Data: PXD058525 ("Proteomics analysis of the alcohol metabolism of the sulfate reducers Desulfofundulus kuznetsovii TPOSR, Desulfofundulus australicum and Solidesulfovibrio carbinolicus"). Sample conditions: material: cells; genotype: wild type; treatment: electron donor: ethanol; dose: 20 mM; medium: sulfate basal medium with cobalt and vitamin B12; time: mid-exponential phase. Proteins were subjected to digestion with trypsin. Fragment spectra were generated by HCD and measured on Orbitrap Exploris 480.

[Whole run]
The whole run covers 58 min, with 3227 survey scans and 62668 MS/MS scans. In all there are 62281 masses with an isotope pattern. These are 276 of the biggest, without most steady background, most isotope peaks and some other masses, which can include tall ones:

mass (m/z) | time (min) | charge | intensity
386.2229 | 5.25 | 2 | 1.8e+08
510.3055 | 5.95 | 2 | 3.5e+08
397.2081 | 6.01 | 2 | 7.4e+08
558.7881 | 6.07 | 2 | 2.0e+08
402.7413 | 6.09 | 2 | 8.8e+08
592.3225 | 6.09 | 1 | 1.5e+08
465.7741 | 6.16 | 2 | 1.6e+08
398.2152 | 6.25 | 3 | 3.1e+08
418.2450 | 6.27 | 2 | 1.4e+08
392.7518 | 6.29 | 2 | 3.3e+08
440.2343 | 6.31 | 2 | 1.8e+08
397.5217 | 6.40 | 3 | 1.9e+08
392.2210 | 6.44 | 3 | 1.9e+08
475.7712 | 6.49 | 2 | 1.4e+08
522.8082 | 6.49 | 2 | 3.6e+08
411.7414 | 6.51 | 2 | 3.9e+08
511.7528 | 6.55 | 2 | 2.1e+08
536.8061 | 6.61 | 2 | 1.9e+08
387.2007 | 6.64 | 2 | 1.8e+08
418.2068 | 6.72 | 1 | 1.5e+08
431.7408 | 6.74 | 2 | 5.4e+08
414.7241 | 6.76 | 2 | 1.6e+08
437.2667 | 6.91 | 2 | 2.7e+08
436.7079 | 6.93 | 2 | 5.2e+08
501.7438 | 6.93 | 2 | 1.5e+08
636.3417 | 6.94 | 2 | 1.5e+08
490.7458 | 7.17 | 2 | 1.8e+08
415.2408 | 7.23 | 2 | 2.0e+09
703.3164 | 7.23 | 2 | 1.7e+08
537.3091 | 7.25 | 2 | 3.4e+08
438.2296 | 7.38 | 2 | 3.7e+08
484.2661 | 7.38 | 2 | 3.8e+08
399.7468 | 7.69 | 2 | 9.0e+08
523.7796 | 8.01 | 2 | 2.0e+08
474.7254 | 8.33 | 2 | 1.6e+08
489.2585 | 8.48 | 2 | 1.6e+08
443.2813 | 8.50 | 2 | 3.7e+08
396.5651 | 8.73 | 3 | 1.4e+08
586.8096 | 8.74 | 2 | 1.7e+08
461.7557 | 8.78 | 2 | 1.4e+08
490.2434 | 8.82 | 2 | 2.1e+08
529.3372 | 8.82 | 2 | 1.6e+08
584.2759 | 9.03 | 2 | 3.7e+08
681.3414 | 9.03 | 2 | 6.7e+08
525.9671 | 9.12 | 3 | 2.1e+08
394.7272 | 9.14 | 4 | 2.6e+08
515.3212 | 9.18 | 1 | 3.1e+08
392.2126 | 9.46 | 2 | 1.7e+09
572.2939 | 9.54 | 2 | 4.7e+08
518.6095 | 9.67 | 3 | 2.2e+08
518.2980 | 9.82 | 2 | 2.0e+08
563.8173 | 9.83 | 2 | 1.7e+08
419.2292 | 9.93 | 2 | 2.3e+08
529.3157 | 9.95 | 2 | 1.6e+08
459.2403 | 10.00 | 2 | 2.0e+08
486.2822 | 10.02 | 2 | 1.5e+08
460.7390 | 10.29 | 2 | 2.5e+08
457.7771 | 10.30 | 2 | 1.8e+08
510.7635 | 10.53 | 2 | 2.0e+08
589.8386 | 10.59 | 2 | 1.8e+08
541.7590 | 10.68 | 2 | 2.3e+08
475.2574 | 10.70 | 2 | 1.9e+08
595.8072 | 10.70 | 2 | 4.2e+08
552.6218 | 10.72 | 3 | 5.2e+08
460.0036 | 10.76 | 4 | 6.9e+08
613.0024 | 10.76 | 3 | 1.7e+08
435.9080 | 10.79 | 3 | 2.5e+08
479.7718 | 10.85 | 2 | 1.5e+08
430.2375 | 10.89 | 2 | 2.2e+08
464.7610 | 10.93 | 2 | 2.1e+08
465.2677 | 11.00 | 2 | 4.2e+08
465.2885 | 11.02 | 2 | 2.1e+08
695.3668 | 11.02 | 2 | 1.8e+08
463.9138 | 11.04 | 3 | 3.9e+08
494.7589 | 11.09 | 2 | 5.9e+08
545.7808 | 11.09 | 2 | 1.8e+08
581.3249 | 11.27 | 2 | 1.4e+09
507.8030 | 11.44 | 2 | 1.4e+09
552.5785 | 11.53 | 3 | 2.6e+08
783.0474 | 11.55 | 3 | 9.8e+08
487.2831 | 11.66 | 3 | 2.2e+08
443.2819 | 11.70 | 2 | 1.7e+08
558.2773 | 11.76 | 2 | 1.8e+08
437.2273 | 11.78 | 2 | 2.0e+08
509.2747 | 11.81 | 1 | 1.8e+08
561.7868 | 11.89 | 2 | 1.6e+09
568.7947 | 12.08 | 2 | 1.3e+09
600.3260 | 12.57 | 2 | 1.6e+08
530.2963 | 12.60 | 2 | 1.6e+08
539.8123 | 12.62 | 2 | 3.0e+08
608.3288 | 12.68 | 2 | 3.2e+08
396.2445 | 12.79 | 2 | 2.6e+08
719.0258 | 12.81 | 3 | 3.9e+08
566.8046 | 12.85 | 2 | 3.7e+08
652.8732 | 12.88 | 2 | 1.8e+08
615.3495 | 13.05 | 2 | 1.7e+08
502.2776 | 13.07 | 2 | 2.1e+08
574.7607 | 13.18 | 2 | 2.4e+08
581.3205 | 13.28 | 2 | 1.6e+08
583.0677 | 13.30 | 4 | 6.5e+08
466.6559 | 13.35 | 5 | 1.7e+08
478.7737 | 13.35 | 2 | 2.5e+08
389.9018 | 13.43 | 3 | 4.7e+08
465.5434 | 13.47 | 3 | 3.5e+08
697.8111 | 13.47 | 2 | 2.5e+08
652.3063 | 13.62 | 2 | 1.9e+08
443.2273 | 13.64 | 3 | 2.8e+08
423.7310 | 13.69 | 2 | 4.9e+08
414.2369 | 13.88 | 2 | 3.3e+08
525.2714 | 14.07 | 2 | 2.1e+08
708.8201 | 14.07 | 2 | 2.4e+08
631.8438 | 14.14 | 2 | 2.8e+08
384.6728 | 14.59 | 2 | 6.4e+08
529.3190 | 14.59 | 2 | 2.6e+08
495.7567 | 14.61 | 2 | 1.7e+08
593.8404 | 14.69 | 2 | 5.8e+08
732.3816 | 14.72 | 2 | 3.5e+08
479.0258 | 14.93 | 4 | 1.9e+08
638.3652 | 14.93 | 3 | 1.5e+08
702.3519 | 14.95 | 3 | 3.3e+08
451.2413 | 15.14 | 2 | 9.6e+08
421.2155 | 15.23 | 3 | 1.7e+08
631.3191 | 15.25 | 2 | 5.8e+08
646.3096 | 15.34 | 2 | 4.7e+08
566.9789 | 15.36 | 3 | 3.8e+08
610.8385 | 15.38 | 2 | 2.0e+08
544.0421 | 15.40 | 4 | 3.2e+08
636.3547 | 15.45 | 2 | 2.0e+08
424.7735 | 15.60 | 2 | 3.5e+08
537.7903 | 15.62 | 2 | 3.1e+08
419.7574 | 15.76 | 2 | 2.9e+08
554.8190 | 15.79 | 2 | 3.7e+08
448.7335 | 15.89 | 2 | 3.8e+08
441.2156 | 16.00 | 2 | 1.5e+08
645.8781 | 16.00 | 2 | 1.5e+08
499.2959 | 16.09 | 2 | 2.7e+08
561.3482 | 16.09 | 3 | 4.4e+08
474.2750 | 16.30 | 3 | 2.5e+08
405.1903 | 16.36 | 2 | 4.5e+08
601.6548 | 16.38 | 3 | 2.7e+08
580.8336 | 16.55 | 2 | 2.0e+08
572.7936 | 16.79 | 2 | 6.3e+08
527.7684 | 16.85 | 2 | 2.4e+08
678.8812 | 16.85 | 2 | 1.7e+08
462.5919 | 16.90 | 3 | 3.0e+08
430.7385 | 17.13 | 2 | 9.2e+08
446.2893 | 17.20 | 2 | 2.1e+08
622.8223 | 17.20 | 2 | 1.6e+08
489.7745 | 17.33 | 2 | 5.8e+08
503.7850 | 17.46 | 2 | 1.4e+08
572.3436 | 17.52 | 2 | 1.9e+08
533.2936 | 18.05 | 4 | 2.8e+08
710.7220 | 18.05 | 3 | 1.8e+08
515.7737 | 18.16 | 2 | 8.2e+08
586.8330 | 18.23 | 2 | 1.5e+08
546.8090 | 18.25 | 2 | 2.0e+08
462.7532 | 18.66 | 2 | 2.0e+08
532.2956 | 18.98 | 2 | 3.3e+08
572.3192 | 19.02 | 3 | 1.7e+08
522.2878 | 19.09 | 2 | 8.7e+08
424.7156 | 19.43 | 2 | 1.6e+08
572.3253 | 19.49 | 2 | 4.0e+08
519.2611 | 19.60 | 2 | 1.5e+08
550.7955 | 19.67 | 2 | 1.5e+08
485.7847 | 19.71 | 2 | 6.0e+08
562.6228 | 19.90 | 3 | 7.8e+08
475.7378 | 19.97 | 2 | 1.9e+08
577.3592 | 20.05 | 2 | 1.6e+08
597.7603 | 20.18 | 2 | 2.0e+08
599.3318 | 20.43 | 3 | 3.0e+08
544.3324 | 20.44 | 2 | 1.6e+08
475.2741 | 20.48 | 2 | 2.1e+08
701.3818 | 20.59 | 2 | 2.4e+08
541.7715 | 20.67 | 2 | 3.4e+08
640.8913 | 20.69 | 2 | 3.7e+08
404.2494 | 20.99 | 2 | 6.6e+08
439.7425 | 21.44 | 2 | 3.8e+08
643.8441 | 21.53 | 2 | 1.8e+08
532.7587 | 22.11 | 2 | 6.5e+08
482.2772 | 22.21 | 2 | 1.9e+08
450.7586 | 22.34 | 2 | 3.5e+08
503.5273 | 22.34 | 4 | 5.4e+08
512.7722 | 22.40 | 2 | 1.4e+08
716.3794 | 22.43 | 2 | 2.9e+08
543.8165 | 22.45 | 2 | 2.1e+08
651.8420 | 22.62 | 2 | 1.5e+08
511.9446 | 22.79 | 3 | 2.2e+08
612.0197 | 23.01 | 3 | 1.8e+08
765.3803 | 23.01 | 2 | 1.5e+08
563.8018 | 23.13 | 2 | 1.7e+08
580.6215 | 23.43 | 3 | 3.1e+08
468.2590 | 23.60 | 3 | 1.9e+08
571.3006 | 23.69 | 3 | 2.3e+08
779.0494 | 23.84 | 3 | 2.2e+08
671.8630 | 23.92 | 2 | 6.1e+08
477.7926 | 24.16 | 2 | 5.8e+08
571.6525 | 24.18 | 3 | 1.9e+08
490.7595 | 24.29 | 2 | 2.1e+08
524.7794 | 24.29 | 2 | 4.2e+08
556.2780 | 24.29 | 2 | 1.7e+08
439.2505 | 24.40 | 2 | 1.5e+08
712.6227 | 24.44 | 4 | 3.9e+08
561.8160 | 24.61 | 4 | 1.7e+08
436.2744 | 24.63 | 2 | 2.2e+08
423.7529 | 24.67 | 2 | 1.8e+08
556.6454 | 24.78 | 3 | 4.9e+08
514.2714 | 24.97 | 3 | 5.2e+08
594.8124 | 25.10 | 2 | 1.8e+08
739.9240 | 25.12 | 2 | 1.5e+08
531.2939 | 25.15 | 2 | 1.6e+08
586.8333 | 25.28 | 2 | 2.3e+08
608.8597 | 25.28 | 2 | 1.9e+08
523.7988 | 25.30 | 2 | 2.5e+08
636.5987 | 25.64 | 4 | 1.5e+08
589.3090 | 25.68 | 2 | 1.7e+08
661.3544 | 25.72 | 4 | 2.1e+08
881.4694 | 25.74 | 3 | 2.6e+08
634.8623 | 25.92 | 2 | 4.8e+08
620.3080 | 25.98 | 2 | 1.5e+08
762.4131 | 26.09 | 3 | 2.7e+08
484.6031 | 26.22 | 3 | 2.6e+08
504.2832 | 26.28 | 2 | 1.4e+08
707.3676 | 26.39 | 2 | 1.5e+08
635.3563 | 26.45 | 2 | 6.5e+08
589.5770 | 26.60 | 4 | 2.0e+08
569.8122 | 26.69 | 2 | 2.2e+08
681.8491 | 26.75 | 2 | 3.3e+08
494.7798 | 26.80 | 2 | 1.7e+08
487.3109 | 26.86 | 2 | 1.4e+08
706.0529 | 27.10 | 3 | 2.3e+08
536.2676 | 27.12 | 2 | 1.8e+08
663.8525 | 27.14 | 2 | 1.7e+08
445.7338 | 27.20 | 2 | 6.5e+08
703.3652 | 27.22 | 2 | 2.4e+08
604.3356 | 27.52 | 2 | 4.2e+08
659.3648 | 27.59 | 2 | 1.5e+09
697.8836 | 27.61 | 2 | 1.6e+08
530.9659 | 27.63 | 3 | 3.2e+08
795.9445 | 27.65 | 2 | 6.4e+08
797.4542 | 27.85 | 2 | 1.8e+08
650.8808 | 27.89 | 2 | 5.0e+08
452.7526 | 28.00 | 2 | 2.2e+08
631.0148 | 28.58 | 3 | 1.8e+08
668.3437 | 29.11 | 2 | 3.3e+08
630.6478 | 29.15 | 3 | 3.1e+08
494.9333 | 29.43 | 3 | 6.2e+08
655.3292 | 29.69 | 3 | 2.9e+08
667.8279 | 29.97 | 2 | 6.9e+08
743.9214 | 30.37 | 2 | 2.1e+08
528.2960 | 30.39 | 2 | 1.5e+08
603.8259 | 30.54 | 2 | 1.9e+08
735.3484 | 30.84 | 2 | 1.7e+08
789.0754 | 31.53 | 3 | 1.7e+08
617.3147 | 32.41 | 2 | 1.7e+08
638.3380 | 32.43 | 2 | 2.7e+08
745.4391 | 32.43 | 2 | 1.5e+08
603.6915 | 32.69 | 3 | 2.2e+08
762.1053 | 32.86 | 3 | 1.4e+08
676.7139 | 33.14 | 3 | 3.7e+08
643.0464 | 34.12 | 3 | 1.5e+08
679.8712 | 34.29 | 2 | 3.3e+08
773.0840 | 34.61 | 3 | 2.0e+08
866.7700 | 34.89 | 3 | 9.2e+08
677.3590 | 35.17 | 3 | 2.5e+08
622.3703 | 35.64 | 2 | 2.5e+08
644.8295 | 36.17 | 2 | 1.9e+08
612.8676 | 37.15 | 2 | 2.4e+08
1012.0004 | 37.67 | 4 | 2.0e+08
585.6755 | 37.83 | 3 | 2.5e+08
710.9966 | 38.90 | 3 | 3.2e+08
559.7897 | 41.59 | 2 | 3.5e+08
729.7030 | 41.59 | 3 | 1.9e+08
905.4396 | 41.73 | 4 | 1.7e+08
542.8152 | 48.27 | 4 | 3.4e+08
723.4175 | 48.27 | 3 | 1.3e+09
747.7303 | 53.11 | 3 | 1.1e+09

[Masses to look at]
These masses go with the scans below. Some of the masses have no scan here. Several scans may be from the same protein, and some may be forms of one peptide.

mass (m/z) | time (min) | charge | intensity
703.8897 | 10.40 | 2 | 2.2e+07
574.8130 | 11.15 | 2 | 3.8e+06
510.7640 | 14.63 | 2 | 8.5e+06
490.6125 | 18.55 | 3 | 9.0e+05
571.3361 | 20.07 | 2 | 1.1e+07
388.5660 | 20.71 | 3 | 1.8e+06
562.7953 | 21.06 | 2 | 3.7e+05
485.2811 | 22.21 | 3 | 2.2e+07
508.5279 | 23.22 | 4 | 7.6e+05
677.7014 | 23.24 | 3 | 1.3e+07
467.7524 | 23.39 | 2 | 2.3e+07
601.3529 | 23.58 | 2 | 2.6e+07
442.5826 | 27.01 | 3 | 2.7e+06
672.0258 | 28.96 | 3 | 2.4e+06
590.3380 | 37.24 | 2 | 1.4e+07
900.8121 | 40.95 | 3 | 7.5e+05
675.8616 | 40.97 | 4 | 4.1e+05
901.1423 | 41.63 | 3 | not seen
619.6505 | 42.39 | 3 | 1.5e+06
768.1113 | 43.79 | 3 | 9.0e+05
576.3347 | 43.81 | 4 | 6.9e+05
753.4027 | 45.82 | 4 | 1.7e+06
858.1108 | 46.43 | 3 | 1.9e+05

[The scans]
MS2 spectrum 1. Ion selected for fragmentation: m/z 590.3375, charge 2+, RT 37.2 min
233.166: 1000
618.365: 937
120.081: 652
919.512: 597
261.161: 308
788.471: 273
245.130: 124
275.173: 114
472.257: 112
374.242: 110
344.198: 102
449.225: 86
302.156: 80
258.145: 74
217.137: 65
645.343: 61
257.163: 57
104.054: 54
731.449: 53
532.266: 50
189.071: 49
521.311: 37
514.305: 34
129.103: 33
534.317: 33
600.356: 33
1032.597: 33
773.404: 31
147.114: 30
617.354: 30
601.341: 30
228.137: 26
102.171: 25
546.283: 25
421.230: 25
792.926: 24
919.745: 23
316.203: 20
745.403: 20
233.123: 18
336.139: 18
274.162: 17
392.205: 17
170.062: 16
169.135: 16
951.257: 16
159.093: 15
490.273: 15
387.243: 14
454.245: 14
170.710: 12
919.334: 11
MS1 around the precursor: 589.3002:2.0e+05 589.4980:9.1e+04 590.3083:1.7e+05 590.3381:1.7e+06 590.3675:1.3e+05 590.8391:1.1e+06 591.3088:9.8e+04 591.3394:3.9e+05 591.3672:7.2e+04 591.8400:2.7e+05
Leading candidate: FIMGIPFVQK, 0.99
Marked peaks: 104.054 immonium M, 120.081 immonium F, 129.103 y(1)-H2O, 147.114 y(1), 189.071 internal-MG, 217.137 internal-PF-CO, 228.137 internal-VQ, 233.166 a(2), 245.130 internal-PF, 257.163 y(2)-H2O, 258.145 y(2)-NH3, 261.161 b(2), 275.173 y(2), 302.156 internal-IMG, 344.198 internal-PFV, 374.242 y(3), 392.205 b(3), 421.230 a(4), 449.225 b(4), 472.257 internal-PFVQ, 521.311 y(4), 601.341 y(5)-NH3, 618.365 y(5), 731.449 y(6), 788.471 y(7), 919.512 y(8), 1032.597 y(9)

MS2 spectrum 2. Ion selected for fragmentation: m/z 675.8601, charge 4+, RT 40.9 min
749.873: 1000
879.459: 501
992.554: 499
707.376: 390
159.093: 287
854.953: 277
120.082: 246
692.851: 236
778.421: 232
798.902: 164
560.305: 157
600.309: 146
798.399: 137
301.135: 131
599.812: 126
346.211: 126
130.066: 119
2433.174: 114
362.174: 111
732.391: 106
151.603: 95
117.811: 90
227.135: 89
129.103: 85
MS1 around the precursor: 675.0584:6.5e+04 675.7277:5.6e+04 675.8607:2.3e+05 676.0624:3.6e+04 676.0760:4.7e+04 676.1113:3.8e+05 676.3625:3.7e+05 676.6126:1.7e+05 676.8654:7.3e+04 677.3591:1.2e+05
Leading candidate: KKYDLSFSTGAWNPLLTAFDVQAK, 0.90
Marked peaks: 120.082 immonium F, 129.103 b(2)++, 159.093 immonium W, 346.211 y(3), 362.174 internal-FDV, 560.305 y(5), 599.812 b(11)++, 600.309 b(11)++ iso1, 692.851 b(12)++, 707.376 y(6), 749.873 b(13)++, 798.399 b(14)++, 798.902 b(14)++ iso1, 879.459 y(8), 992.554 y(9)

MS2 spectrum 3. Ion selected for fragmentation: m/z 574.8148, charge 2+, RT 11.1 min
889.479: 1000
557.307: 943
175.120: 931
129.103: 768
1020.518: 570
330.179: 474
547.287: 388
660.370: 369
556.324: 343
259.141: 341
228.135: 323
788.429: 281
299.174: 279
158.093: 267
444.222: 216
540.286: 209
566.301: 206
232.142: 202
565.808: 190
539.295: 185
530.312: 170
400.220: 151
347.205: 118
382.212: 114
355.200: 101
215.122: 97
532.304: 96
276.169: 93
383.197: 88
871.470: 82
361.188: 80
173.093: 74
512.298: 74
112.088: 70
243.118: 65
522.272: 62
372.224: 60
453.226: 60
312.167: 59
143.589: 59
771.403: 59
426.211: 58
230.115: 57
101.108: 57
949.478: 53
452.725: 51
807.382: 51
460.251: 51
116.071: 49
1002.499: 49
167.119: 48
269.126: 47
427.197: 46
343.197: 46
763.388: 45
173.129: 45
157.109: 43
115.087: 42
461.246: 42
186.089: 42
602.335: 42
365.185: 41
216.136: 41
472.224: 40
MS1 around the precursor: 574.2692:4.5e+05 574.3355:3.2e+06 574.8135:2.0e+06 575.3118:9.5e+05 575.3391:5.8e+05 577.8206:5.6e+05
Leading candidate: KMTQLSVEGR, 0.99
Marked peaks: 101.108 a(1), 112.088 immonium R-NH3, 157.109 y(1)-H2O, 158.093 y(1)-NH3, 175.120 y(1), 230.115 internal-TQ, 232.142 y(2), 243.118 b(2)-NH3, 343.197 internal-TQL, 361.188 b(3), 460.251 y(4), 472.224 b(4)-NH3, 547.287 y(5), 565.808 precursor-H2O++, 566.301 precursor-NH3++, 602.335 b(5), 660.370 y(6), 771.403 b(7)-NH3, 788.429 b(7), 871.470 y(8)-H2O, 889.479 y(8), 1002.499 y(9)-H2O, 1020.518 y(9)

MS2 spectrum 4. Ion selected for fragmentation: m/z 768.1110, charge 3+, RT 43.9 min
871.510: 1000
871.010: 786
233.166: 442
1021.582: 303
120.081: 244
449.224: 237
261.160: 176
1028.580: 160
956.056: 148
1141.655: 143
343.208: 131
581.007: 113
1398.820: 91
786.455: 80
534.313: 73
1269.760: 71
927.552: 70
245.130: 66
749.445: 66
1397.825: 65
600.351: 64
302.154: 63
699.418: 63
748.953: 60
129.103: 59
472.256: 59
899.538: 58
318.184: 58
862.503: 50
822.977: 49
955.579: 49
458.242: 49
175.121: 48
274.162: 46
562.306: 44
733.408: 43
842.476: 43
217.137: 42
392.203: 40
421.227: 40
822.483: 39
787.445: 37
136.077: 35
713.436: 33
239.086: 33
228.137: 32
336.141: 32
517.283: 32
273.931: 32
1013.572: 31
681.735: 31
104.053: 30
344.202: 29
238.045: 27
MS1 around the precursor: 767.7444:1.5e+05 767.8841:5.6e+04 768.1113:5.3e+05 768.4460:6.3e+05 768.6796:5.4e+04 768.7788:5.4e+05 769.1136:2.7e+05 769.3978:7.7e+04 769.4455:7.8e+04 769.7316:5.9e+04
Relative to scan 1, this peptide measures about 1122.65 Da heavier. Shared peaks include scan 1's b(2), b(3) and b(4). Shifted by that mass: scan 1's y(1) to 1269.760 (y(11) here), y(2) to 1397.825 (y(12) here).
Leading candidate: FIMGIPFVQKIELSLKDAPR, 0.99
Marked peaks: 104.053 immonium M, 120.081 immonium F, 175.121 y(1), 217.137 internal-PF-CO, 228.137 internal-VQ, 233.166 a(2), 245.130 internal-PF, 261.160 b(2), 302.154 internal-IMG, 343.208 y(3), 392.203 b(3), 421.227 a(4), 449.224 b(4), 458.242 y(4), 472.256 internal-PFVQ, 534.313 a(5), 562.306 b(5), 600.351 internal-PFVQK, 699.418 y(6), 713.436 internal-PFVQKI, 748.953 y(13)++, 786.455 y(7), 822.483 y(14)++, 862.503 y(15)-NH3++, 871.010 y(15)++, 871.510 y(15)++ iso1, 899.538 y(8), 927.552 y(16)++, 956.056 y(17)++, 1021.582 y(18)++, 1028.580 y(9), 1141.655 y(10), 1269.760 y(11), 1397.825 y(12), 1398.820 y(12) iso1

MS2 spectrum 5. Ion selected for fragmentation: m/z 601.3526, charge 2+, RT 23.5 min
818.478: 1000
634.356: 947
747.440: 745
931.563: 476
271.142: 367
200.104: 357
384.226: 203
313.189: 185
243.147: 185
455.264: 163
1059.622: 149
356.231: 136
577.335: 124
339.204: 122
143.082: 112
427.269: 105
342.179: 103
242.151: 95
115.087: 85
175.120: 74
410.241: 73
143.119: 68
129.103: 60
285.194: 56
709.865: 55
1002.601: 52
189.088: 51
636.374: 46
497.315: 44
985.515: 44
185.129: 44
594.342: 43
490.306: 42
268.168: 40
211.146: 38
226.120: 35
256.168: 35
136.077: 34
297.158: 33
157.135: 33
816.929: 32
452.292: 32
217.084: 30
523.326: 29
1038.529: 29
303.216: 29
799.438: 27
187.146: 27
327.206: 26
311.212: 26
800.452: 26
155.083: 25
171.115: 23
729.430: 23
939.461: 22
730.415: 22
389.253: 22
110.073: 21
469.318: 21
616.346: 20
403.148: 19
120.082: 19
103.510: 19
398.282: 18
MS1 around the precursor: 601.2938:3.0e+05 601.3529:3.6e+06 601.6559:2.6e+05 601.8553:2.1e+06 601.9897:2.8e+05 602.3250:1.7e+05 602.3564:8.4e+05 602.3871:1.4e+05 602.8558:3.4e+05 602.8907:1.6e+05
Leading candidate: AAGALALGSTTLR, 0.99
Marked peaks: 115.087 a(2), 143.082 b(2), 143.119 internal-LG-CO, 157.135 internal-AL-CO, 171.115 internal-LG, 175.120 y(1), 185.129 internal-AL, 189.088 internal-ST, 200.104 b(3), 242.151 internal-GAL, 243.147 a(4), 256.168 internal-ALA, 271.142 b(4), 313.189 internal-AGAL, 356.231 a(5), 384.226 b(5), 389.253 y(3), 427.269 a(6), 455.264 b(6), 490.306 y(4), 577.335 y(5), 616.346 y(6)-H2O, 634.356 y(6), 729.430 y(7)-H2O, 730.415 y(7)-NH3, 747.440 y(7), 818.478 y(8), 931.563 y(9), 1002.601 y(10), 1059.622 y(11)

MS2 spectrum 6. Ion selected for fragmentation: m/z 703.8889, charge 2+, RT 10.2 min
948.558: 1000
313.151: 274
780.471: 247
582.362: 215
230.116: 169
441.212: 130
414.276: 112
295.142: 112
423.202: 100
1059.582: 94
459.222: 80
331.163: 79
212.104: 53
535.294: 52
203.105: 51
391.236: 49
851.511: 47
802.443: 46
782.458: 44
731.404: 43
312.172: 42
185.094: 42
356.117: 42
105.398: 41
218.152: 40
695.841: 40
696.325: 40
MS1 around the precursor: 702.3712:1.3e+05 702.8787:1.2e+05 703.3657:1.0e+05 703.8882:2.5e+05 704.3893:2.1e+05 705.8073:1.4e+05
Leading candidate: GATTQPAPTPAPVAK, 0.99
Marked peaks: 185.094 internal-TT-H2O, 203.105 internal-TT, 212.104 b(3)-H2O, 218.152 y(2), 230.116 b(3), 313.151 b(4)-H2O, 331.163 b(4), 414.276 y(4), 441.212 b(5)-H2O, 459.222 b(5), 535.294 internal-PAPTPA, 582.362 y(6), 780.471 y(8), 851.511 y(9), 948.558 y(10), 1059.582 y(11)-NH3

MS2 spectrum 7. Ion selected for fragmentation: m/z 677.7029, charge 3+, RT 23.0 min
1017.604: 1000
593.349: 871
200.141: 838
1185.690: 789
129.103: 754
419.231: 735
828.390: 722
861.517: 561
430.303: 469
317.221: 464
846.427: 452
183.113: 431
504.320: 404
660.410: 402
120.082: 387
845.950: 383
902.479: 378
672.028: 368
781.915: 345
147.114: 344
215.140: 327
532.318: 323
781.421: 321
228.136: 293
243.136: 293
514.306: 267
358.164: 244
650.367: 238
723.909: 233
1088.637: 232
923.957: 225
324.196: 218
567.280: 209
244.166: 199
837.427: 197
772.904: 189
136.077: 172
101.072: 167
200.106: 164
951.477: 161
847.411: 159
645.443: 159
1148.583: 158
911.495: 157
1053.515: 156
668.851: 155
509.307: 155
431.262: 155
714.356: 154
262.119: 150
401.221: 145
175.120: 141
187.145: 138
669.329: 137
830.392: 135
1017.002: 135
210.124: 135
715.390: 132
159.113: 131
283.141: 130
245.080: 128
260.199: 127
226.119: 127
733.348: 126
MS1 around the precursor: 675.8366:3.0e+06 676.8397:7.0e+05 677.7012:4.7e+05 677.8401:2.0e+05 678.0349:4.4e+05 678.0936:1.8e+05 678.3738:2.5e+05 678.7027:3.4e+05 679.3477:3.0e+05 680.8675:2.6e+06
Leading candidate: QVLEDFNPAGVTDEKLKK, 0.99
Marked peaks: 101.072 a(1), 120.082 immonium F, 129.103 y(1)-H2O, 147.114 y(1), 200.141 a(2), 210.124 b(2)-H2O, 215.140 internal-LE-CO, 226.119 internal-PAG, 228.136 b(2), 243.136 internal-LE, 245.080 internal-ED, 262.119 internal-FN, 283.141 internal-NPA, 324.196 b(3)-NH3, 358.164 internal-LED, 431.262 y(7)++, 509.307 y(9)++, 567.280 b(5)-H2O, 593.349 y(11)++, 645.443 y(5), 650.367 y(12)++, 672.028 precursor-NH3+++, 714.356 b(6)-H2O, 715.390 y(13)-NH3++, 723.909 y(13)++, 772.904 y(14)-NH3++, 781.421 y(14)++, 828.390 b(7)-H2O, 837.427 y(15)-NH3++, 845.950 y(15)++, 861.517 y(7), 902.479 y(16)++, 1017.604 y(9), 1053.515 b(10)-H2O, 1088.637 y(10), 1185.690 y(11)

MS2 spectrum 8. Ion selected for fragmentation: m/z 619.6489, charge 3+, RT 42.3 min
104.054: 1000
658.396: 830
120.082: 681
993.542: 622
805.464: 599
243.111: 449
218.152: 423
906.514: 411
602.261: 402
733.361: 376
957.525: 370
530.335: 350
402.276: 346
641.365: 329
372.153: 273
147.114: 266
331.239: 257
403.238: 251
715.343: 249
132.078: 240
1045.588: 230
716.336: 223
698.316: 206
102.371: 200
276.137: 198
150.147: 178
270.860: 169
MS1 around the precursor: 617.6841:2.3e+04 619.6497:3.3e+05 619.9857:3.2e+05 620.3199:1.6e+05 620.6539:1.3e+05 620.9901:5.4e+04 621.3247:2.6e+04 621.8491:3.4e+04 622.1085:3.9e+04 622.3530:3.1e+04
Leading candidate: NQEFTLMSTFQQALAK, 0.99
Marked peaks: 104.054 immonium M, 120.082 immonium F, 147.114 y(1), 218.152 y(2), 243.111 b(2), 276.137 internal-FQ, 331.239 y(3), 372.153 b(3), 402.276 y(4), 403.238 y(7)++, 530.335 y(5), 602.261 b(5)-H2O, 641.365 y(6)-NH3, 658.396 y(6), 715.343 b(6)-H2O, 716.336 b(6)-NH3, 733.361 b(6), 805.464 y(7), 906.514 y(8), 993.542 y(9)

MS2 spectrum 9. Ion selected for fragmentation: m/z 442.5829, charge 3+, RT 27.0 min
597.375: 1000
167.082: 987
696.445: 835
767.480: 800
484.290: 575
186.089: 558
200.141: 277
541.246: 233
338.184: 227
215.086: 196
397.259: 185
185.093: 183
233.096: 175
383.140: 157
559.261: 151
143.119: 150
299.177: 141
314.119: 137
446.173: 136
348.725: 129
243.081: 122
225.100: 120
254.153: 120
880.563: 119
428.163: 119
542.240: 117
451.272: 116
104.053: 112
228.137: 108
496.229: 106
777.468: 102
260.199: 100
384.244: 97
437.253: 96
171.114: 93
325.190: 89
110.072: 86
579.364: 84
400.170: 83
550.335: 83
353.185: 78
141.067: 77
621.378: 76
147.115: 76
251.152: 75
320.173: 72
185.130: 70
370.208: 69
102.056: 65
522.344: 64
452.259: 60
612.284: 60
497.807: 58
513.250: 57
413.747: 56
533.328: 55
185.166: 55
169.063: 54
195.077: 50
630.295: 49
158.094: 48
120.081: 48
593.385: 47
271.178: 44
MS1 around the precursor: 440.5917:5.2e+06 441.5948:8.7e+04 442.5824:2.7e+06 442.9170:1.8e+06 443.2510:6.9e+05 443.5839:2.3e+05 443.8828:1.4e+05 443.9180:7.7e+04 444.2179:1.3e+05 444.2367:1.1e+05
Leading candidate: EMANIAVLSHLK, 0.99
Marked peaks: 102.056 a(1), 104.053 immonium M, 110.072 immonium H, 143.119 internal-AV-CO, 147.115 y(1), 158.094 internal-AN-CO, 171.114 internal-AV, 185.130 internal-IA, 186.089 internal-AN, 200.141 internal-NI-CO, 225.100 internal-SH, 228.137 internal-NI, 233.096 a(2), 243.081 b(2)-H2O, 251.152 internal-HL, 260.199 y(2), 314.119 b(3)-H2O, 320.173 internal-LSH-H2O, 338.184 internal-LSH, 348.725 y(6)++, 370.208 internal-ANIA, 384.244 y(7)++, 397.259 y(3), 428.163 b(4)-H2O, 437.253 internal-VLSH, 446.173 b(4), 451.272 internal-LSHL, 484.290 y(4), 497.807 y(9)++, 533.328 y(10)++, 541.246 b(5)-H2O, 559.261 b(5), 579.364 y(5)-H2O, 597.375 y(5), 612.284 b(6)-H2O, 630.295 b(6), 696.445 y(6), 767.480 y(7), 880.563 y(8)

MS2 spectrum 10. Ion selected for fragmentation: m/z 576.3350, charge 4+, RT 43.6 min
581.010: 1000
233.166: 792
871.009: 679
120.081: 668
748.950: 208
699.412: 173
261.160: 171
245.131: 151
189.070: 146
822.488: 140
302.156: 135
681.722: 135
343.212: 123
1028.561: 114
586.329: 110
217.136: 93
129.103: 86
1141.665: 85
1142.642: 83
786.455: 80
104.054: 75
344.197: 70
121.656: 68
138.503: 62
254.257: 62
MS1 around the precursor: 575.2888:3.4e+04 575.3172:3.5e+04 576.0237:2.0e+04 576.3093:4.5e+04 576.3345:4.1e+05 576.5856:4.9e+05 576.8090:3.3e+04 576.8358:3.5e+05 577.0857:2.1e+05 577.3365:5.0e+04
The same neutral mass as scan 4, in a different charge state and at about the same time. Recurring here: scan 4's y(3), y(6), y(7), y(9), y(10), y(13)++, y(14)++ and y(15)++.
Leading candidate: FIMGIPFVQKIELSLKDAPR, 0.99
Marked peaks: 104.054 immonium M, 120.081 immonium F, 189.070 internal-MG, 233.166 a(2), 245.131 internal-IM, 261.160 b(2), 302.156 internal-IMG, 343.212 y(3), 344.197 internal-PFV, 581.010 y(15)+++, 586.329 y(5), 699.412 y(6), 748.950 y(13)++, 786.455 y(7), 822.488 y(14)++, 871.009 y(15)++, 1028.561 y(9), 1141.665 y(10)

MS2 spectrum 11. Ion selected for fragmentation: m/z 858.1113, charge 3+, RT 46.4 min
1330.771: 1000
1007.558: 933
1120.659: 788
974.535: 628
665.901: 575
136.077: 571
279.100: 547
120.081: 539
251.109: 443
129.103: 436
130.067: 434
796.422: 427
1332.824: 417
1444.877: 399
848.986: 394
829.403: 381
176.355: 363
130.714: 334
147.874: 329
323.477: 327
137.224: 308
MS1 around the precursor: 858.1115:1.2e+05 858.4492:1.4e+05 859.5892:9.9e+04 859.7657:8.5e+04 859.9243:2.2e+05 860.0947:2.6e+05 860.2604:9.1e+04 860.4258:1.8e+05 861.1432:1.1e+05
Leading candidate: YDLSFSTGAWNPLLTAFDVQAKK, 0.60
Marked peaks: 120.081 immonium F, 129.103 y(1)-H2O, 136.077 immonium Y, 279.100 b(2), 665.901 y(12)++, 1007.558 y(9), 1330.771 y(12)

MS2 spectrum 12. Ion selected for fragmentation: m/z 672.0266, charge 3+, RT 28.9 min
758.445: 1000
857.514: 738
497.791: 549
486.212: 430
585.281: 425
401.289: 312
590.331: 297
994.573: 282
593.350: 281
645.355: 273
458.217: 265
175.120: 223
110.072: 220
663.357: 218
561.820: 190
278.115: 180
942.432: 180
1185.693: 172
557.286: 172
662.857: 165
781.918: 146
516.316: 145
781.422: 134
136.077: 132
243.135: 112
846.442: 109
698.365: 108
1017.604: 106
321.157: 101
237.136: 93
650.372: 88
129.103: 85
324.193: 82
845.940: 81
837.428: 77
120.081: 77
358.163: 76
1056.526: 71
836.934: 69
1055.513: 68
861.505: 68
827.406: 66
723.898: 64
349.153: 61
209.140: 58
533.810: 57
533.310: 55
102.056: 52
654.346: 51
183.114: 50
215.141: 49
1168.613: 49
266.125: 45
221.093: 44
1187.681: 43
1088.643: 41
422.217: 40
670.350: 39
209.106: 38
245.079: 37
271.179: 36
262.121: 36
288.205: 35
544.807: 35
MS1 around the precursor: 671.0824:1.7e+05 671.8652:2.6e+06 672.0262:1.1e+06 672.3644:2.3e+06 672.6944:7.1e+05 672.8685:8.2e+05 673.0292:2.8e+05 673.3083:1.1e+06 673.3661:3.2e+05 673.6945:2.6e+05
Relative to scan 7, this peptide measures about 17.03 Da lighter. Recurring here: scan 7's y(9), y(10), y(11), y(11)++, y(12)++, y(13)++, y(14)++ and y(15)++.
Leading candidate: (-17.03)-QVLEDFNPAGVTDEKLKK, 0.90
Marked peaks: 102.056 immonium E, 120.081 immonium F, 129.103 y(1)-H2O, 183.114 a(2), 324.193 b(3), 593.350 y(11)++, 650.372 y(12)++, 723.898 y(13)++, 781.422 y(14)++, 781.918 y(14)++ iso1, 836.934 y(15)-H2O++, 837.428 y(15)-NH3++, 845.940 y(15)++, 846.442 y(15)++ iso1, 861.505 y(7), 1017.604 y(9), 1088.643 y(10), 1185.693 y(11)

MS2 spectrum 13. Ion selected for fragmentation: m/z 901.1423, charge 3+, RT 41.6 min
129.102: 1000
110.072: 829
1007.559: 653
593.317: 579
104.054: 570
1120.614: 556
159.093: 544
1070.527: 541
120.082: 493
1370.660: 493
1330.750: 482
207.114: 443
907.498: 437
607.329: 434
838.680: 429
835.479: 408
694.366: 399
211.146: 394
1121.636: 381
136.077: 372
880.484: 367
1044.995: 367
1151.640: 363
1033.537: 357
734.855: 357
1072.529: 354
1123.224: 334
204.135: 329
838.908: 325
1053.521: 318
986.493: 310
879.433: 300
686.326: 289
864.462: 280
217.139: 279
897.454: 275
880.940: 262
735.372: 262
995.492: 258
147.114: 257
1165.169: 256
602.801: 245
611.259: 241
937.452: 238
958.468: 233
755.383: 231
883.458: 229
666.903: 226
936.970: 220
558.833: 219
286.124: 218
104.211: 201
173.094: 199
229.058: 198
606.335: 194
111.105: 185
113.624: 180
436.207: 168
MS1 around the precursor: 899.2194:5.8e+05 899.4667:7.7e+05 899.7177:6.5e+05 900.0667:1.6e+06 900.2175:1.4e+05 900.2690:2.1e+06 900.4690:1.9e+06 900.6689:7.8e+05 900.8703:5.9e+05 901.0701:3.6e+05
Leading candidate: KYDLSFSTGAWN(+0.98)PLLTAFDVQAKK, 0.40 or KYDLSFSTGAWNPLLTAFDVQAKK selected as M+1, 0.05
Marked peaks (best match): 120.082 immonium F, 129.102 y(1)-H2O, 136.077 immonium Y, 147.114 y(1), 159.093 immonium W, 686.326 b(12)++, 734.855 b(13)++, 835.479 y(7), 880.484 y(16)++, 1007.559 y(9), 1053.521 b(10)-NH3, 1070.527 b(10)

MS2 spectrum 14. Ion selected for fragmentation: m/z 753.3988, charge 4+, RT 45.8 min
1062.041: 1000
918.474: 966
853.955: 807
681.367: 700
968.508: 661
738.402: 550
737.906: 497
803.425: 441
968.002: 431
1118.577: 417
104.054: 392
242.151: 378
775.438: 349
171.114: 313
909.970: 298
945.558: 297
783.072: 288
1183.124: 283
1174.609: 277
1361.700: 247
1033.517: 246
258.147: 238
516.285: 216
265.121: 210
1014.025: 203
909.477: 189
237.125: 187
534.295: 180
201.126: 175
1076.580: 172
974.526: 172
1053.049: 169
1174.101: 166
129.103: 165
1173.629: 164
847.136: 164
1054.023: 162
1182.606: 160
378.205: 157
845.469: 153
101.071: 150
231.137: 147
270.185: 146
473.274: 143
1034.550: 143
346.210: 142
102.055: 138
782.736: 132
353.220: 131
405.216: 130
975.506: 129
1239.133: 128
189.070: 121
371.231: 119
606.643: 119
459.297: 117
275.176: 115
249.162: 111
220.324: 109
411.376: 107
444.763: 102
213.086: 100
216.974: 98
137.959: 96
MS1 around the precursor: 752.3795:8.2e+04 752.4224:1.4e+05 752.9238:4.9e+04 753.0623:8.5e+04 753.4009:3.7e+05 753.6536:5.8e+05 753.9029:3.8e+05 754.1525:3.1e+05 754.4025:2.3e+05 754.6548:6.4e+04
Leading candidate: LGVTYLQLGMVETMIGMAKEKEELAQK, 0.99
Marked peaks: 101.071 immonium Q, 102.055 immonium E, 104.054 immonium M, 129.103 y(1)-H2O, 171.114 b(2), 189.070 internal-GM, 201.126 internal-VT, 237.125 internal-TY-CO, 242.151 internal-LQ, 258.147 y(2)-NH3, 265.121 internal-TY, 270.185 b(3), 275.176 y(2), 346.210 y(3), 353.220 b(4)-H2O, 371.231 b(4), 378.205 internal-TYL, 405.216 internal-YLQ, 459.297 y(4), 516.285 b(5)-H2O, 534.295 b(5), 681.367 y(12)++, 737.906 y(13)++, 738.402 y(13)++ iso1, 775.438 b(7), 803.425 y(14)++, 845.469 y(7), 853.955 y(15)++, 909.477 y(16)-H2O++, 909.970 y(16)-NH3++, 918.474 y(16)++, 945.558 b(9), 968.002 y(17)++, 968.508 y(17)++ iso1, 974.526 y(8), 1033.517 y(18)++, 1053.049 y(19)-H2O++, 1062.041 y(19)++, 1076.580 b(10), 1118.577 y(20)++, 1173.629 y(10), 1174.101 y(21)-NH3++, 1174.609 y(21)-NH3++ iso1, 1182.606 y(21)++, 1239.133 y(22)++, 1361.700 y(12)

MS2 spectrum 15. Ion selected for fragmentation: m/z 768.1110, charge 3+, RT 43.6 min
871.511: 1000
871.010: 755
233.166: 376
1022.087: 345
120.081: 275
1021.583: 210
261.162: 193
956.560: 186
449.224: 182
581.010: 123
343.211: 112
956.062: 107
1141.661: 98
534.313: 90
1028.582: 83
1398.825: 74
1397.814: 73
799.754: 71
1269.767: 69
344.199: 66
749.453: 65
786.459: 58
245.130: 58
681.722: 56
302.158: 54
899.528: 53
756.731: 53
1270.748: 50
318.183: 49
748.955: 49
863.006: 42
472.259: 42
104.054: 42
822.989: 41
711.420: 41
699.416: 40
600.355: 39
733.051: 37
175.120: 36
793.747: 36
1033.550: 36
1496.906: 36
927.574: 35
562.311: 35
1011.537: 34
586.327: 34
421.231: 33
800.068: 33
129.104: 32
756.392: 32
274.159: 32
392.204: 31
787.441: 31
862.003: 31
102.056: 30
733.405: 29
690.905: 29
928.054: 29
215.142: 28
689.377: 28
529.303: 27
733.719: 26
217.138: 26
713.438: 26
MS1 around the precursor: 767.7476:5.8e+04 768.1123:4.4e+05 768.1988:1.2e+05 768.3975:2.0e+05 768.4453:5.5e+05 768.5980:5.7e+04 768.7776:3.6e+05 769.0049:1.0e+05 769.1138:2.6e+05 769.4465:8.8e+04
The same precursor as scan 4 and at about the same time. The peaks in common include scan 4's y(9), y(10), y(11), y(12), y(13)++, y(15)++, y(17)++ and y(18)++.
Leading candidate: FIMGIPFVQKIELSLKDAPR, 0.99
Marked peaks: 102.056 immonium E, 104.054 immonium M, 120.081 immonium F, 175.120 y(1), 233.166 a(2), 245.130 internal-PF, 261.162 b(2), 302.158 internal-IMG, 343.211 y(3), 344.199 internal-PFV, 392.204 b(3), 421.231 a(4), 449.224 b(4), 472.259 internal-PFVQ, 534.313 a(5), 562.311 b(5), 586.327 y(5), 600.355 internal-PFVQK, 690.905 y(12)-NH3++, 699.416 y(6), 713.438 internal-PFVQKI, 748.955 y(13)++, 749.453 y(13)++ iso1, 786.459 y(7), 862.003 y(15)-H2O++, 871.010 y(15)++, 871.511 y(15)++ iso1, 899.528 y(8), 956.062 y(17)++, 956.560 y(17)++ iso1, 1011.537 y(9)-NH3, 1021.583 y(18)++, 1022.087 y(18)++ iso1, 1028.582 y(9), 1033.550 b(9), 1141.661 y(10), 1269.767 y(11), 1397.814 y(12), 1398.825 y(12) iso1, 1496.906 y(13)

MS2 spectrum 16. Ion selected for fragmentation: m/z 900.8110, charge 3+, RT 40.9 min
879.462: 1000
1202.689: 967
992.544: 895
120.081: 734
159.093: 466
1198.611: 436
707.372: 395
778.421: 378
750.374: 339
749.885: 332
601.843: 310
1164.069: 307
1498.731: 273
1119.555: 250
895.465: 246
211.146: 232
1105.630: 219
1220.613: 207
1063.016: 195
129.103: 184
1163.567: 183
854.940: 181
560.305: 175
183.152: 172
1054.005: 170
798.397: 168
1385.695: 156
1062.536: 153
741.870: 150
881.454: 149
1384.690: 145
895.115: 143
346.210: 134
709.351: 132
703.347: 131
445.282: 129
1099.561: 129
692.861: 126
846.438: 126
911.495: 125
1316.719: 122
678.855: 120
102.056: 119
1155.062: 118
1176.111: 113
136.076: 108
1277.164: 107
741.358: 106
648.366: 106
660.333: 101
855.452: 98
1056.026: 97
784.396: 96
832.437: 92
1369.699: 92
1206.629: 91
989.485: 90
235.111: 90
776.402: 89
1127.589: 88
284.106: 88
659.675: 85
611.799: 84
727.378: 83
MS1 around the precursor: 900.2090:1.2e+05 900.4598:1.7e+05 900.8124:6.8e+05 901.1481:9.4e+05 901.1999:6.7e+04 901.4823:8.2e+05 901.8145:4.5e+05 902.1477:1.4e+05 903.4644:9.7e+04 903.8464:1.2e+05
Same neutral mass as scan 2, in a different charge state and at about the same time. Recurring here: scan 2's b(12)++, b(13)++, b(14)++, y(3), y(5), y(6), y(8) and y(9).
Leading candidate: KKYDLSFSTGAWNPLLTAFDVQAK, 0.99
Marked peaks: 120.081 immonium F, 129.103 b(2)++, 136.076 immonium Y, 159.093 immonium W, 183.152 internal-PL-CO, 211.146 internal-PL, 235.111 internal-SF, 346.210 y(3), 445.282 y(4), 560.305 y(5), 601.843 y(11)++, 648.366 b(5), 692.861 b(12)++, 707.372 y(6), 741.358 b(13)-NH3++, 749.885 b(13)++, 778.421 y(7), 798.397 b(14)++, 846.438 b(15)-NH3++, 854.940 b(15)++, 879.462 y(8), 895.115 precursor-NH3+++, 911.495 b(16)++, 992.544 y(9), 1062.536 b(19)-NH3++, 1105.630 y(10), 1119.555 b(20)-H2O++, 1127.589 b(10), 1198.611 b(11), 1202.689 y(11), 1316.719 y(12), 1384.690 b(12), 1385.695 b(12) iso1, 1498.731 b(13)

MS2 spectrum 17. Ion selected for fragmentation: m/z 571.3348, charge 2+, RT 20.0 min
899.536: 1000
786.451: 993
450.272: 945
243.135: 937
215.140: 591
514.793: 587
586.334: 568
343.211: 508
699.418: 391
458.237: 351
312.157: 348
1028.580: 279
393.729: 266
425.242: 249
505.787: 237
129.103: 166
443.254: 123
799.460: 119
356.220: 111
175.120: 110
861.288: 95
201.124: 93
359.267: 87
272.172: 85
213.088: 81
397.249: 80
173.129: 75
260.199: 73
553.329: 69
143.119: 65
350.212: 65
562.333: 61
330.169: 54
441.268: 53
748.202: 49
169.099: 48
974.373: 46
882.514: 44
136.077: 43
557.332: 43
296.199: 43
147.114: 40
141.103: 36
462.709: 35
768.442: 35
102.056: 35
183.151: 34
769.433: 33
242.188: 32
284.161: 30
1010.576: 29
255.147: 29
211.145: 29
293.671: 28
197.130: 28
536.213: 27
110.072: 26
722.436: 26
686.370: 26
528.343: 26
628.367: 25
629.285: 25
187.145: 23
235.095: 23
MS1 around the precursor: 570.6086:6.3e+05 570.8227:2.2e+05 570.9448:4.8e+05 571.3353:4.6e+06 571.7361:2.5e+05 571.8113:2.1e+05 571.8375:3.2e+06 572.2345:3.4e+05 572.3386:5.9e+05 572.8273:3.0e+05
Against scan 10, this peptide measures about 1160.66 Da lighter. Shared peaks include that scan's y(3), y(5), y(6), y(7) and y(9).
Leading candidate: IELSLKDAPR, 0.99
Marked peaks: 102.056 immonium E, 141.103 internal-AP-CO, 169.099 internal-AP, 173.129 internal-LS-CO, 175.120 y(1), 201.124 internal-LS, 215.140 a(2), 242.188 internal-LK, 243.135 b(2), 255.147 y(2)-NH3, 272.172 y(2), 293.671 y(5)++, 312.157 internal-ELS-H2O, 330.169 internal-ELS, 343.211 y(3), 350.212 y(6)++, 356.220 b(3), 393.729 y(7)++, 425.242 b(4)-H2O, 441.268 y(8)-H2O++, 443.254 b(4), 450.272 y(8)++, 458.237 y(4), 505.787 y(9)-H2O++, 514.793 y(9)++, 562.333 precursor-H2O++, 586.334 y(5), 699.418 y(6), 768.442 y(7)-H2O, 786.451 y(7), 799.460 b(7), 882.514 y(8)-NH3, 899.536 y(8), 1010.576 y(9)-H2O, 1028.580 y(9)

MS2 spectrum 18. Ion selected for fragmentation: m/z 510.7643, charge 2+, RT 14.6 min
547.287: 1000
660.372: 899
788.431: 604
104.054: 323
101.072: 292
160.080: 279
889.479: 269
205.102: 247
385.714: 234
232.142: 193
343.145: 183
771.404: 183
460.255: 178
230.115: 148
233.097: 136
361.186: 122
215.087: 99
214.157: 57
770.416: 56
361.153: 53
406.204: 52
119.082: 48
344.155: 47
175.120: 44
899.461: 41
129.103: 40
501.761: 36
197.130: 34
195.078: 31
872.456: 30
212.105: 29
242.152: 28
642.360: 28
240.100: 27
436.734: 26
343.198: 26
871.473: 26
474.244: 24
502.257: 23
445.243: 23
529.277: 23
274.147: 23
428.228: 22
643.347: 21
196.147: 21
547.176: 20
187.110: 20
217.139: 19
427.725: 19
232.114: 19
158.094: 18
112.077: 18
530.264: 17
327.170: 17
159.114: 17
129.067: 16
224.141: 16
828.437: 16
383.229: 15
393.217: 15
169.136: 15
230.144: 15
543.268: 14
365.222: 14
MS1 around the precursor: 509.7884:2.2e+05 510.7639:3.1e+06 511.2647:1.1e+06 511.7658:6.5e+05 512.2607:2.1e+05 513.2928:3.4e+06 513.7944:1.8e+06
Against scan 3, the neutral mass is about 128.10 Da lighter. Shared peaks include scan 3's y(1), y(2), y(4), y(5), y(6) and y(8). Moved by the same mass: scan 3's b(5) to 474.244 (b(4) here).
Leading candidate: MTQLSVEGR, 0.99
Marked peaks: 101.072 immonium Q, 104.054 immonium M, 158.094 y(1)-NH3, 159.114 internal-SV-CO, 175.120 y(1), 187.110 internal-SV, 205.102 a(2), 212.105 internal-TQ-H2O, 214.157 internal-QL-CO, 215.087 b(2)-H2O, 230.115 internal-TQ, 232.142 y(2), 233.097 b(2), 242.152 internal-QL, 274.147 y(5)++, 343.145 b(3)-H2O, 343.198 internal-TQL, 344.155 y(3)-NH3, 361.153 b(3), 361.186 y(3), 385.714 y(7)-H2O++, 436.734 y(8)-NH3++, 445.243 y(8)++, 460.255 y(4), 474.244 b(4), 501.761 precursor-H2O++, 529.277 y(5)-H2O, 530.264 y(5)-NH3, 543.268 b(5)-H2O, 547.287 y(5), 642.360 y(6)-H2O, 643.347 y(6)-NH3, 660.372 y(6), 770.416 y(7)-H2O, 771.404 y(7)-NH3, 788.431 y(7), 871.473 y(8)-H2O, 872.456 y(8)-NH3, 889.479 y(8)

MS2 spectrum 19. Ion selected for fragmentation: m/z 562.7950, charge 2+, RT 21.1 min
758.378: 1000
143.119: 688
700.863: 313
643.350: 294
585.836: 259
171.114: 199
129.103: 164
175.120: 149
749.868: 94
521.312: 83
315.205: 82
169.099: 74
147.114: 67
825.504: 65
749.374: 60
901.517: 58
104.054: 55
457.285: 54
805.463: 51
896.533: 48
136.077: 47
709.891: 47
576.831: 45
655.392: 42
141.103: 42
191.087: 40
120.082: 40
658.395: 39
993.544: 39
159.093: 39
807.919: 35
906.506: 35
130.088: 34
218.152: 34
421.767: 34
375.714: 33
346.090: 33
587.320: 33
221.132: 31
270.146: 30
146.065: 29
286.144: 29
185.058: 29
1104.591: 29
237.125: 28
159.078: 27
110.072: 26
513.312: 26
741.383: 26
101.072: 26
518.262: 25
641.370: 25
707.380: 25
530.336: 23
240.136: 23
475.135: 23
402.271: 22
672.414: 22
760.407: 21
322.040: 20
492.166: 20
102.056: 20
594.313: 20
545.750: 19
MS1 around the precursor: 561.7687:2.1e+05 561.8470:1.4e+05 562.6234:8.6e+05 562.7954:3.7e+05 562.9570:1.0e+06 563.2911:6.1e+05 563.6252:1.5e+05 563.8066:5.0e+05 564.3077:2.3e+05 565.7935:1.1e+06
Compared with scan 8, the neutral mass is about 732.35 Da lighter. The peaks in common include that scan's y(1), y(2), y(4), y(5), y(6), y(7), y(8) and y(9).
Leading candidate: MSTFQQALAK, 0.90
Marked peaks: 101.072 immonium Q, 104.054 immonium M, 120.082 immonium F, 129.103 y(1)-H2O, 130.088 y(1)-NH3, 147.114 y(1), 191.087 a(2), 218.152 y(2), 402.271 y(4), 513.312 y(5)-NH3, 530.336 y(5), 641.370 y(6)-NH3, 658.395 y(6), 805.463 y(7), 906.506 y(8), 993.544 y(9)

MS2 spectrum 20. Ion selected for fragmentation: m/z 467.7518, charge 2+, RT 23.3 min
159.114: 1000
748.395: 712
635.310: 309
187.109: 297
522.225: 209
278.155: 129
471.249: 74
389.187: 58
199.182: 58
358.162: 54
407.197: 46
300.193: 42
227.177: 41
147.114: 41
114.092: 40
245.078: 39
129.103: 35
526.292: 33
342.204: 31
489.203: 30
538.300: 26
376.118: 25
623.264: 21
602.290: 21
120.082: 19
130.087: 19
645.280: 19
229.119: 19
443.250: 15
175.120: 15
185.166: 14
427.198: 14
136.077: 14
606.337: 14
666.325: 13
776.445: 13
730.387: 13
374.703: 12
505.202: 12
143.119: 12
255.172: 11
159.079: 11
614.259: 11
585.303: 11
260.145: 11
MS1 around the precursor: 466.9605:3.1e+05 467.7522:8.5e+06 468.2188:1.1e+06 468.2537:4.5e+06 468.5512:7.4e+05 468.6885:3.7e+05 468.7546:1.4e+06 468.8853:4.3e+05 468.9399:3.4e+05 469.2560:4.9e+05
Leading candidate: SVLLDEMK, 0.99
Marked peaks: 129.103 y(1)-H2O, 130.087 y(1)-NH3, 147.114 y(1), 159.114 a(2), 187.109 b(2), 199.182 internal-LL-CO, 227.177 internal-LL, 229.119 internal-LD, 245.078 internal-DE, 260.145 y(2)-H2O, 278.155 y(2), 300.193 b(3), 342.204 internal-LLD, 358.162 internal-LDE, 374.703 y(6)++, 376.118 internal-DEM, 389.187 y(3)-H2O, 407.197 y(3), 471.249 internal-LLDE, 489.203 internal-LDEM, 505.202 y(4)-NH3, 522.225 y(4), 635.310 y(5), 730.387 y(6)-H2O, 748.395 y(6)

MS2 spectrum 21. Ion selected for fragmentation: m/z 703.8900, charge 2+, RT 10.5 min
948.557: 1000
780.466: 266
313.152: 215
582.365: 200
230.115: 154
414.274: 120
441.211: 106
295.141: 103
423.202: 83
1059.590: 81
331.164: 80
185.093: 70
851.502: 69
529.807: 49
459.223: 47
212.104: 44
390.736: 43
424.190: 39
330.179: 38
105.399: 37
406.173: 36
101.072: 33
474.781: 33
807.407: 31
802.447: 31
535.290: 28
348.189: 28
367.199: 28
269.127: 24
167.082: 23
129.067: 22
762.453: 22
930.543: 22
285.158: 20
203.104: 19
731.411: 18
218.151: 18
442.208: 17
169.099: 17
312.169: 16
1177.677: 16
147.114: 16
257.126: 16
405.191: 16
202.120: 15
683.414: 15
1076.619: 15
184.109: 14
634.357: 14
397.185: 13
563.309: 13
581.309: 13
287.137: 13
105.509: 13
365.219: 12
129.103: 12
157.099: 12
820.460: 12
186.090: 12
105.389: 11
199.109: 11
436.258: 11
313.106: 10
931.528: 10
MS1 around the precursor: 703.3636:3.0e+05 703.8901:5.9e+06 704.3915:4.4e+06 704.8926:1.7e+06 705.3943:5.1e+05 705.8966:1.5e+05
The same precursor as scan 6 and at about the same time. Shared peaks include that scan's b(4), b(5), y(2), y(4), y(6), y(8), y(9) and y(10).
Leading candidate: GATTQPAPTPAPVAK, 0.99
Marked peaks: 101.072 a(2), 129.067 b(2), 129.103 y(1)-H2O, 147.114 y(1), 169.099 internal-PA, 185.093 internal-TT-H2O, 199.109 internal-PT, 202.120 a(3), 203.104 internal-TT, 212.104 b(3)-H2O, 218.151 y(2), 230.115 b(3), 313.152 b(4)-H2O, 331.164 b(4), 365.219 internal-PAPV, 367.199 internal-PAPT, 390.736 y(8)++, 414.274 y(4), 436.258 internal-PAPVA, 441.211 b(5)-H2O, 459.223 b(5), 474.781 y(10)++, 529.807 y(11)-H2O++, 535.290 internal-PAPTPA, 582.365 y(6), 683.414 y(7), 762.453 y(8)-H2O, 780.466 y(8), 807.407 b(9)-H2O, 851.502 y(9), 930.543 y(10)-H2O, 931.528 y(10)-NH3, 948.557 y(10), 1059.590 y(11)-NH3, 1076.619 y(11)

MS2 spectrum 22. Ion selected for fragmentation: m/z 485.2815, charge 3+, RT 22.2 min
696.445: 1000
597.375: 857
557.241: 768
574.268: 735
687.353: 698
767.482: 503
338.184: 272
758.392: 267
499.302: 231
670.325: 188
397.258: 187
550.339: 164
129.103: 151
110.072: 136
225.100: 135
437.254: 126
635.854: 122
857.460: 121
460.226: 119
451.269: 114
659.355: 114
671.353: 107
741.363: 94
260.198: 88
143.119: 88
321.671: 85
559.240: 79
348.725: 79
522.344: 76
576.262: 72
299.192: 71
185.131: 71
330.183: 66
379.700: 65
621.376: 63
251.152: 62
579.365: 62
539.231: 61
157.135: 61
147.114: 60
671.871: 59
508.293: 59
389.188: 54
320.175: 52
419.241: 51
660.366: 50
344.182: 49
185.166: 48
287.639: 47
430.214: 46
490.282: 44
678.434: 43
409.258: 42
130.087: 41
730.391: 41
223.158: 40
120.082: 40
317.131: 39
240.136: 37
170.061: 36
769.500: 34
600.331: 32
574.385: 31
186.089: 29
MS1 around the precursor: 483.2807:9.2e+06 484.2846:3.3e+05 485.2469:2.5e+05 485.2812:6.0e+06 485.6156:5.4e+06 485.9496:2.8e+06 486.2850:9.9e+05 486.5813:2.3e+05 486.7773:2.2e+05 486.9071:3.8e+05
Against scan 9, the neutral mass is about 128.10 Da heavier. Recurring here: scan 9's y(1), y(2), y(3), y(5), y(6), y(6)++ and y(7). Shifted by that mass: that scan's b(4) to 574.268 (b(5) here), b(5) to 687.353 (b(6) here), b(6) to 758.392 (b(7) here).
Leading candidate: KEMANIAVLSHLK, 0.99
Marked peaks: 110.072 immonium H, 129.103 y(1)-H2O, 130.087 y(1)-NH3, 147.114 y(1), 157.135 internal-IA-CO, 185.131 internal-IA, 186.089 internal-AN, 223.158 internal-HL-CO, 225.100 internal-SH, 240.136 b(2)-H2O, 251.152 internal-HL, 260.198 y(2), 287.639 b(5)++, 299.192 y(5)++, 317.131 internal-MAN, 320.175 internal-LSH-H2O, 338.184 internal-LSH, 344.182 b(6)++, 348.725 y(6)++, 379.700 b(7)++, 389.188 b(3), 397.258 y(3), 430.214 internal-MANI, 437.254 internal-VLSH, 451.269 internal-LSHL, 460.226 b(4), 557.241 b(5)-NH3, 574.268 b(5), 579.365 y(5)-H2O, 597.375 y(5), 659.355 a(6), 670.325 b(6)-NH3, 678.434 y(6)-H2O, 687.353 b(6), 696.445 y(6), 730.391 a(7), 741.363 b(7)-NH3, 758.392 b(7), 767.482 y(7), 857.460 b(8)

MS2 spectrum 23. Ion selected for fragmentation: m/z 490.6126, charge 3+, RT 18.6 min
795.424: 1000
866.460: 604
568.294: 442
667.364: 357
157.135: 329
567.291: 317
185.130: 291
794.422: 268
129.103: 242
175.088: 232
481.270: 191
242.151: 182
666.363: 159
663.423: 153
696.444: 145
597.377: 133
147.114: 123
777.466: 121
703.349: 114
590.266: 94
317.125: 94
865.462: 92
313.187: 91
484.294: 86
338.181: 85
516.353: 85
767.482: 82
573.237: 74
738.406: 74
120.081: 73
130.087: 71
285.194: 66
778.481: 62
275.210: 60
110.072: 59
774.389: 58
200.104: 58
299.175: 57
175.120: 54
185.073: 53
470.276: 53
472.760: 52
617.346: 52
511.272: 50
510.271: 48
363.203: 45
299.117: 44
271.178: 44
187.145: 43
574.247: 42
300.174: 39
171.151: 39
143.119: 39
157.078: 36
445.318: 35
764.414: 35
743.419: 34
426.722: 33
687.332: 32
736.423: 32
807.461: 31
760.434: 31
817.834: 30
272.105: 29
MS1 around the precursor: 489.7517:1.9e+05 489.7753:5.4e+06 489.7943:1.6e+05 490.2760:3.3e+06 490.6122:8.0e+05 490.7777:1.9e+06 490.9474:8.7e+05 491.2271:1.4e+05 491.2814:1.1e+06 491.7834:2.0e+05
Against scan 22, this peptide measures about 15.99 Da heavier. The peaks in common include scan 22's y(1), y(5), y(6) and y(7). Moved by the same mass: that scan's b(5) to 590.266, b(6) to 703.349, b(7) to 774.389.
Leading candidate: KEM(+15.99)ANIAVLSHLK, 0.90
Marked peaks: 110.072 immonium H, 129.103 y(1)-H2O, 130.087 y(1)-NH3, 147.114 y(1), 484.294 y(4), 573.237 b(5)-NH3, 590.266 b(5), 597.377 y(5), 696.444 y(6), 703.349 b(6), 767.482 y(7), 774.389 b(7)
Another precursor seems to contribute: IAGAVGFSTR (2+, m/z 489.77): 175.120 y(1), 185.130 b(2), 242.151 b(3), 313.187 b(4), 363.203 y(3), 510.271 y(4), 567.291 y(5), 666.363 y(6), 794.422 y(8), 865.462 y(9)

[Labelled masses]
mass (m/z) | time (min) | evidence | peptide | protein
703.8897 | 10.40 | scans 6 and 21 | GATTQPAPTPAPVAK | TolC family protein (A0A4P6HH02)
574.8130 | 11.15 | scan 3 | KMTQLSVEGR | TolC family protein (A0A4P6HH02)
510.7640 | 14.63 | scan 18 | MTQLSVEGR | TolC family protein (A0A4P6HH02)
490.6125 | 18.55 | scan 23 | KEM(+15.99)ANIAVLSHLK | TolC family protein (A0A4P6HH02)
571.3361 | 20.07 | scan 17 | IELSLKDAPR | TolC family protein (A0A4P6HH02)
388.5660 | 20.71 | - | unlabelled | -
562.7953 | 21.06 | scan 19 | MSTFQQALAK | TolC family protein (A0A4P6HH02)
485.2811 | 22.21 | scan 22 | KEMANIAVLSHLK | TolC family protein (A0A4P6HH02)
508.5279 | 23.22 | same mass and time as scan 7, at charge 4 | QVLEDFNPAGVTDEKLKK | TolC family protein (A0A4P6HH02)
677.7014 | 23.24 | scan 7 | QVLEDFNPAGVTDEKLKK | TolC family protein (A0A4P6HH02)
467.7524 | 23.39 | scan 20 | SVLLDEMK | TolC family protein (A0A4P6HH02)
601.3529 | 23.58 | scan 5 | AAGALALGSTTLR | TolC family protein (A0A4P6HH02)
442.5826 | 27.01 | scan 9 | EMANIAVLSHLK | TolC family protein (A0A4P6HH02)
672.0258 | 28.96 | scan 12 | (-17.03)-QVLEDFNPAGVTDEKLKK | TolC family protein (A0A4P6HH02)
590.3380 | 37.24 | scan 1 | FIMGIPFVQK | TolC family protein (A0A4P6HH02)
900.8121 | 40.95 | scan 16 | KKYDLSFSTGAWNPLLTAFDVQAK | TolC family protein (A0A4P6HH02)
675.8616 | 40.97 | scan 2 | KKYDLSFSTGAWNPLLTAFDVQAK | TolC family protein (A0A4P6HH02)
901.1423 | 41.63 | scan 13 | KYDLSFSTGAWN(+0.98)PLLTAFDVQAKK (only a guess) | TolC family protein (A0A4P6HH02), if the peptide is right
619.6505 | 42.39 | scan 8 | NQEFTLMSTFQQALAK | TolC family protein (A0A4P6HH02)
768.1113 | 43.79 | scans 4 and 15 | FIMGIPFVQKIELSLKDAPR | TolC family protein (A0A4P6HH02)
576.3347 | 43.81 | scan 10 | FIMGIPFVQKIELSLKDAPR | TolC family protein (A0A4P6HH02)
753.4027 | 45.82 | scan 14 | LGVTYLQLGMVETMIGMAKEKEELAQK | TolC family protein (A0A4P6HH02)
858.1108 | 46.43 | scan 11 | YDLSFSTGAWNPLLTAFDVQAKK (uncertain) | TolC family protein (A0A4P6HH02), if the peptide is right

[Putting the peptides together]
- Scans 1, 2, 3, 4, 5, 6, 7, 8, 9, 10, 12, 14, 15, 16, 17, 18, 19, 20, 21, 22 and 23: 15 peptides of TolC family protein (C3Y92_01715, A0A4P6HH02, Solidesulfovibrio carbinolicus). These scans cover residues 57-71, 91-103, 205-241, 250-276, 317-362 and 442-467 of its 554 residues. Scans 11 and 13 may belong here too.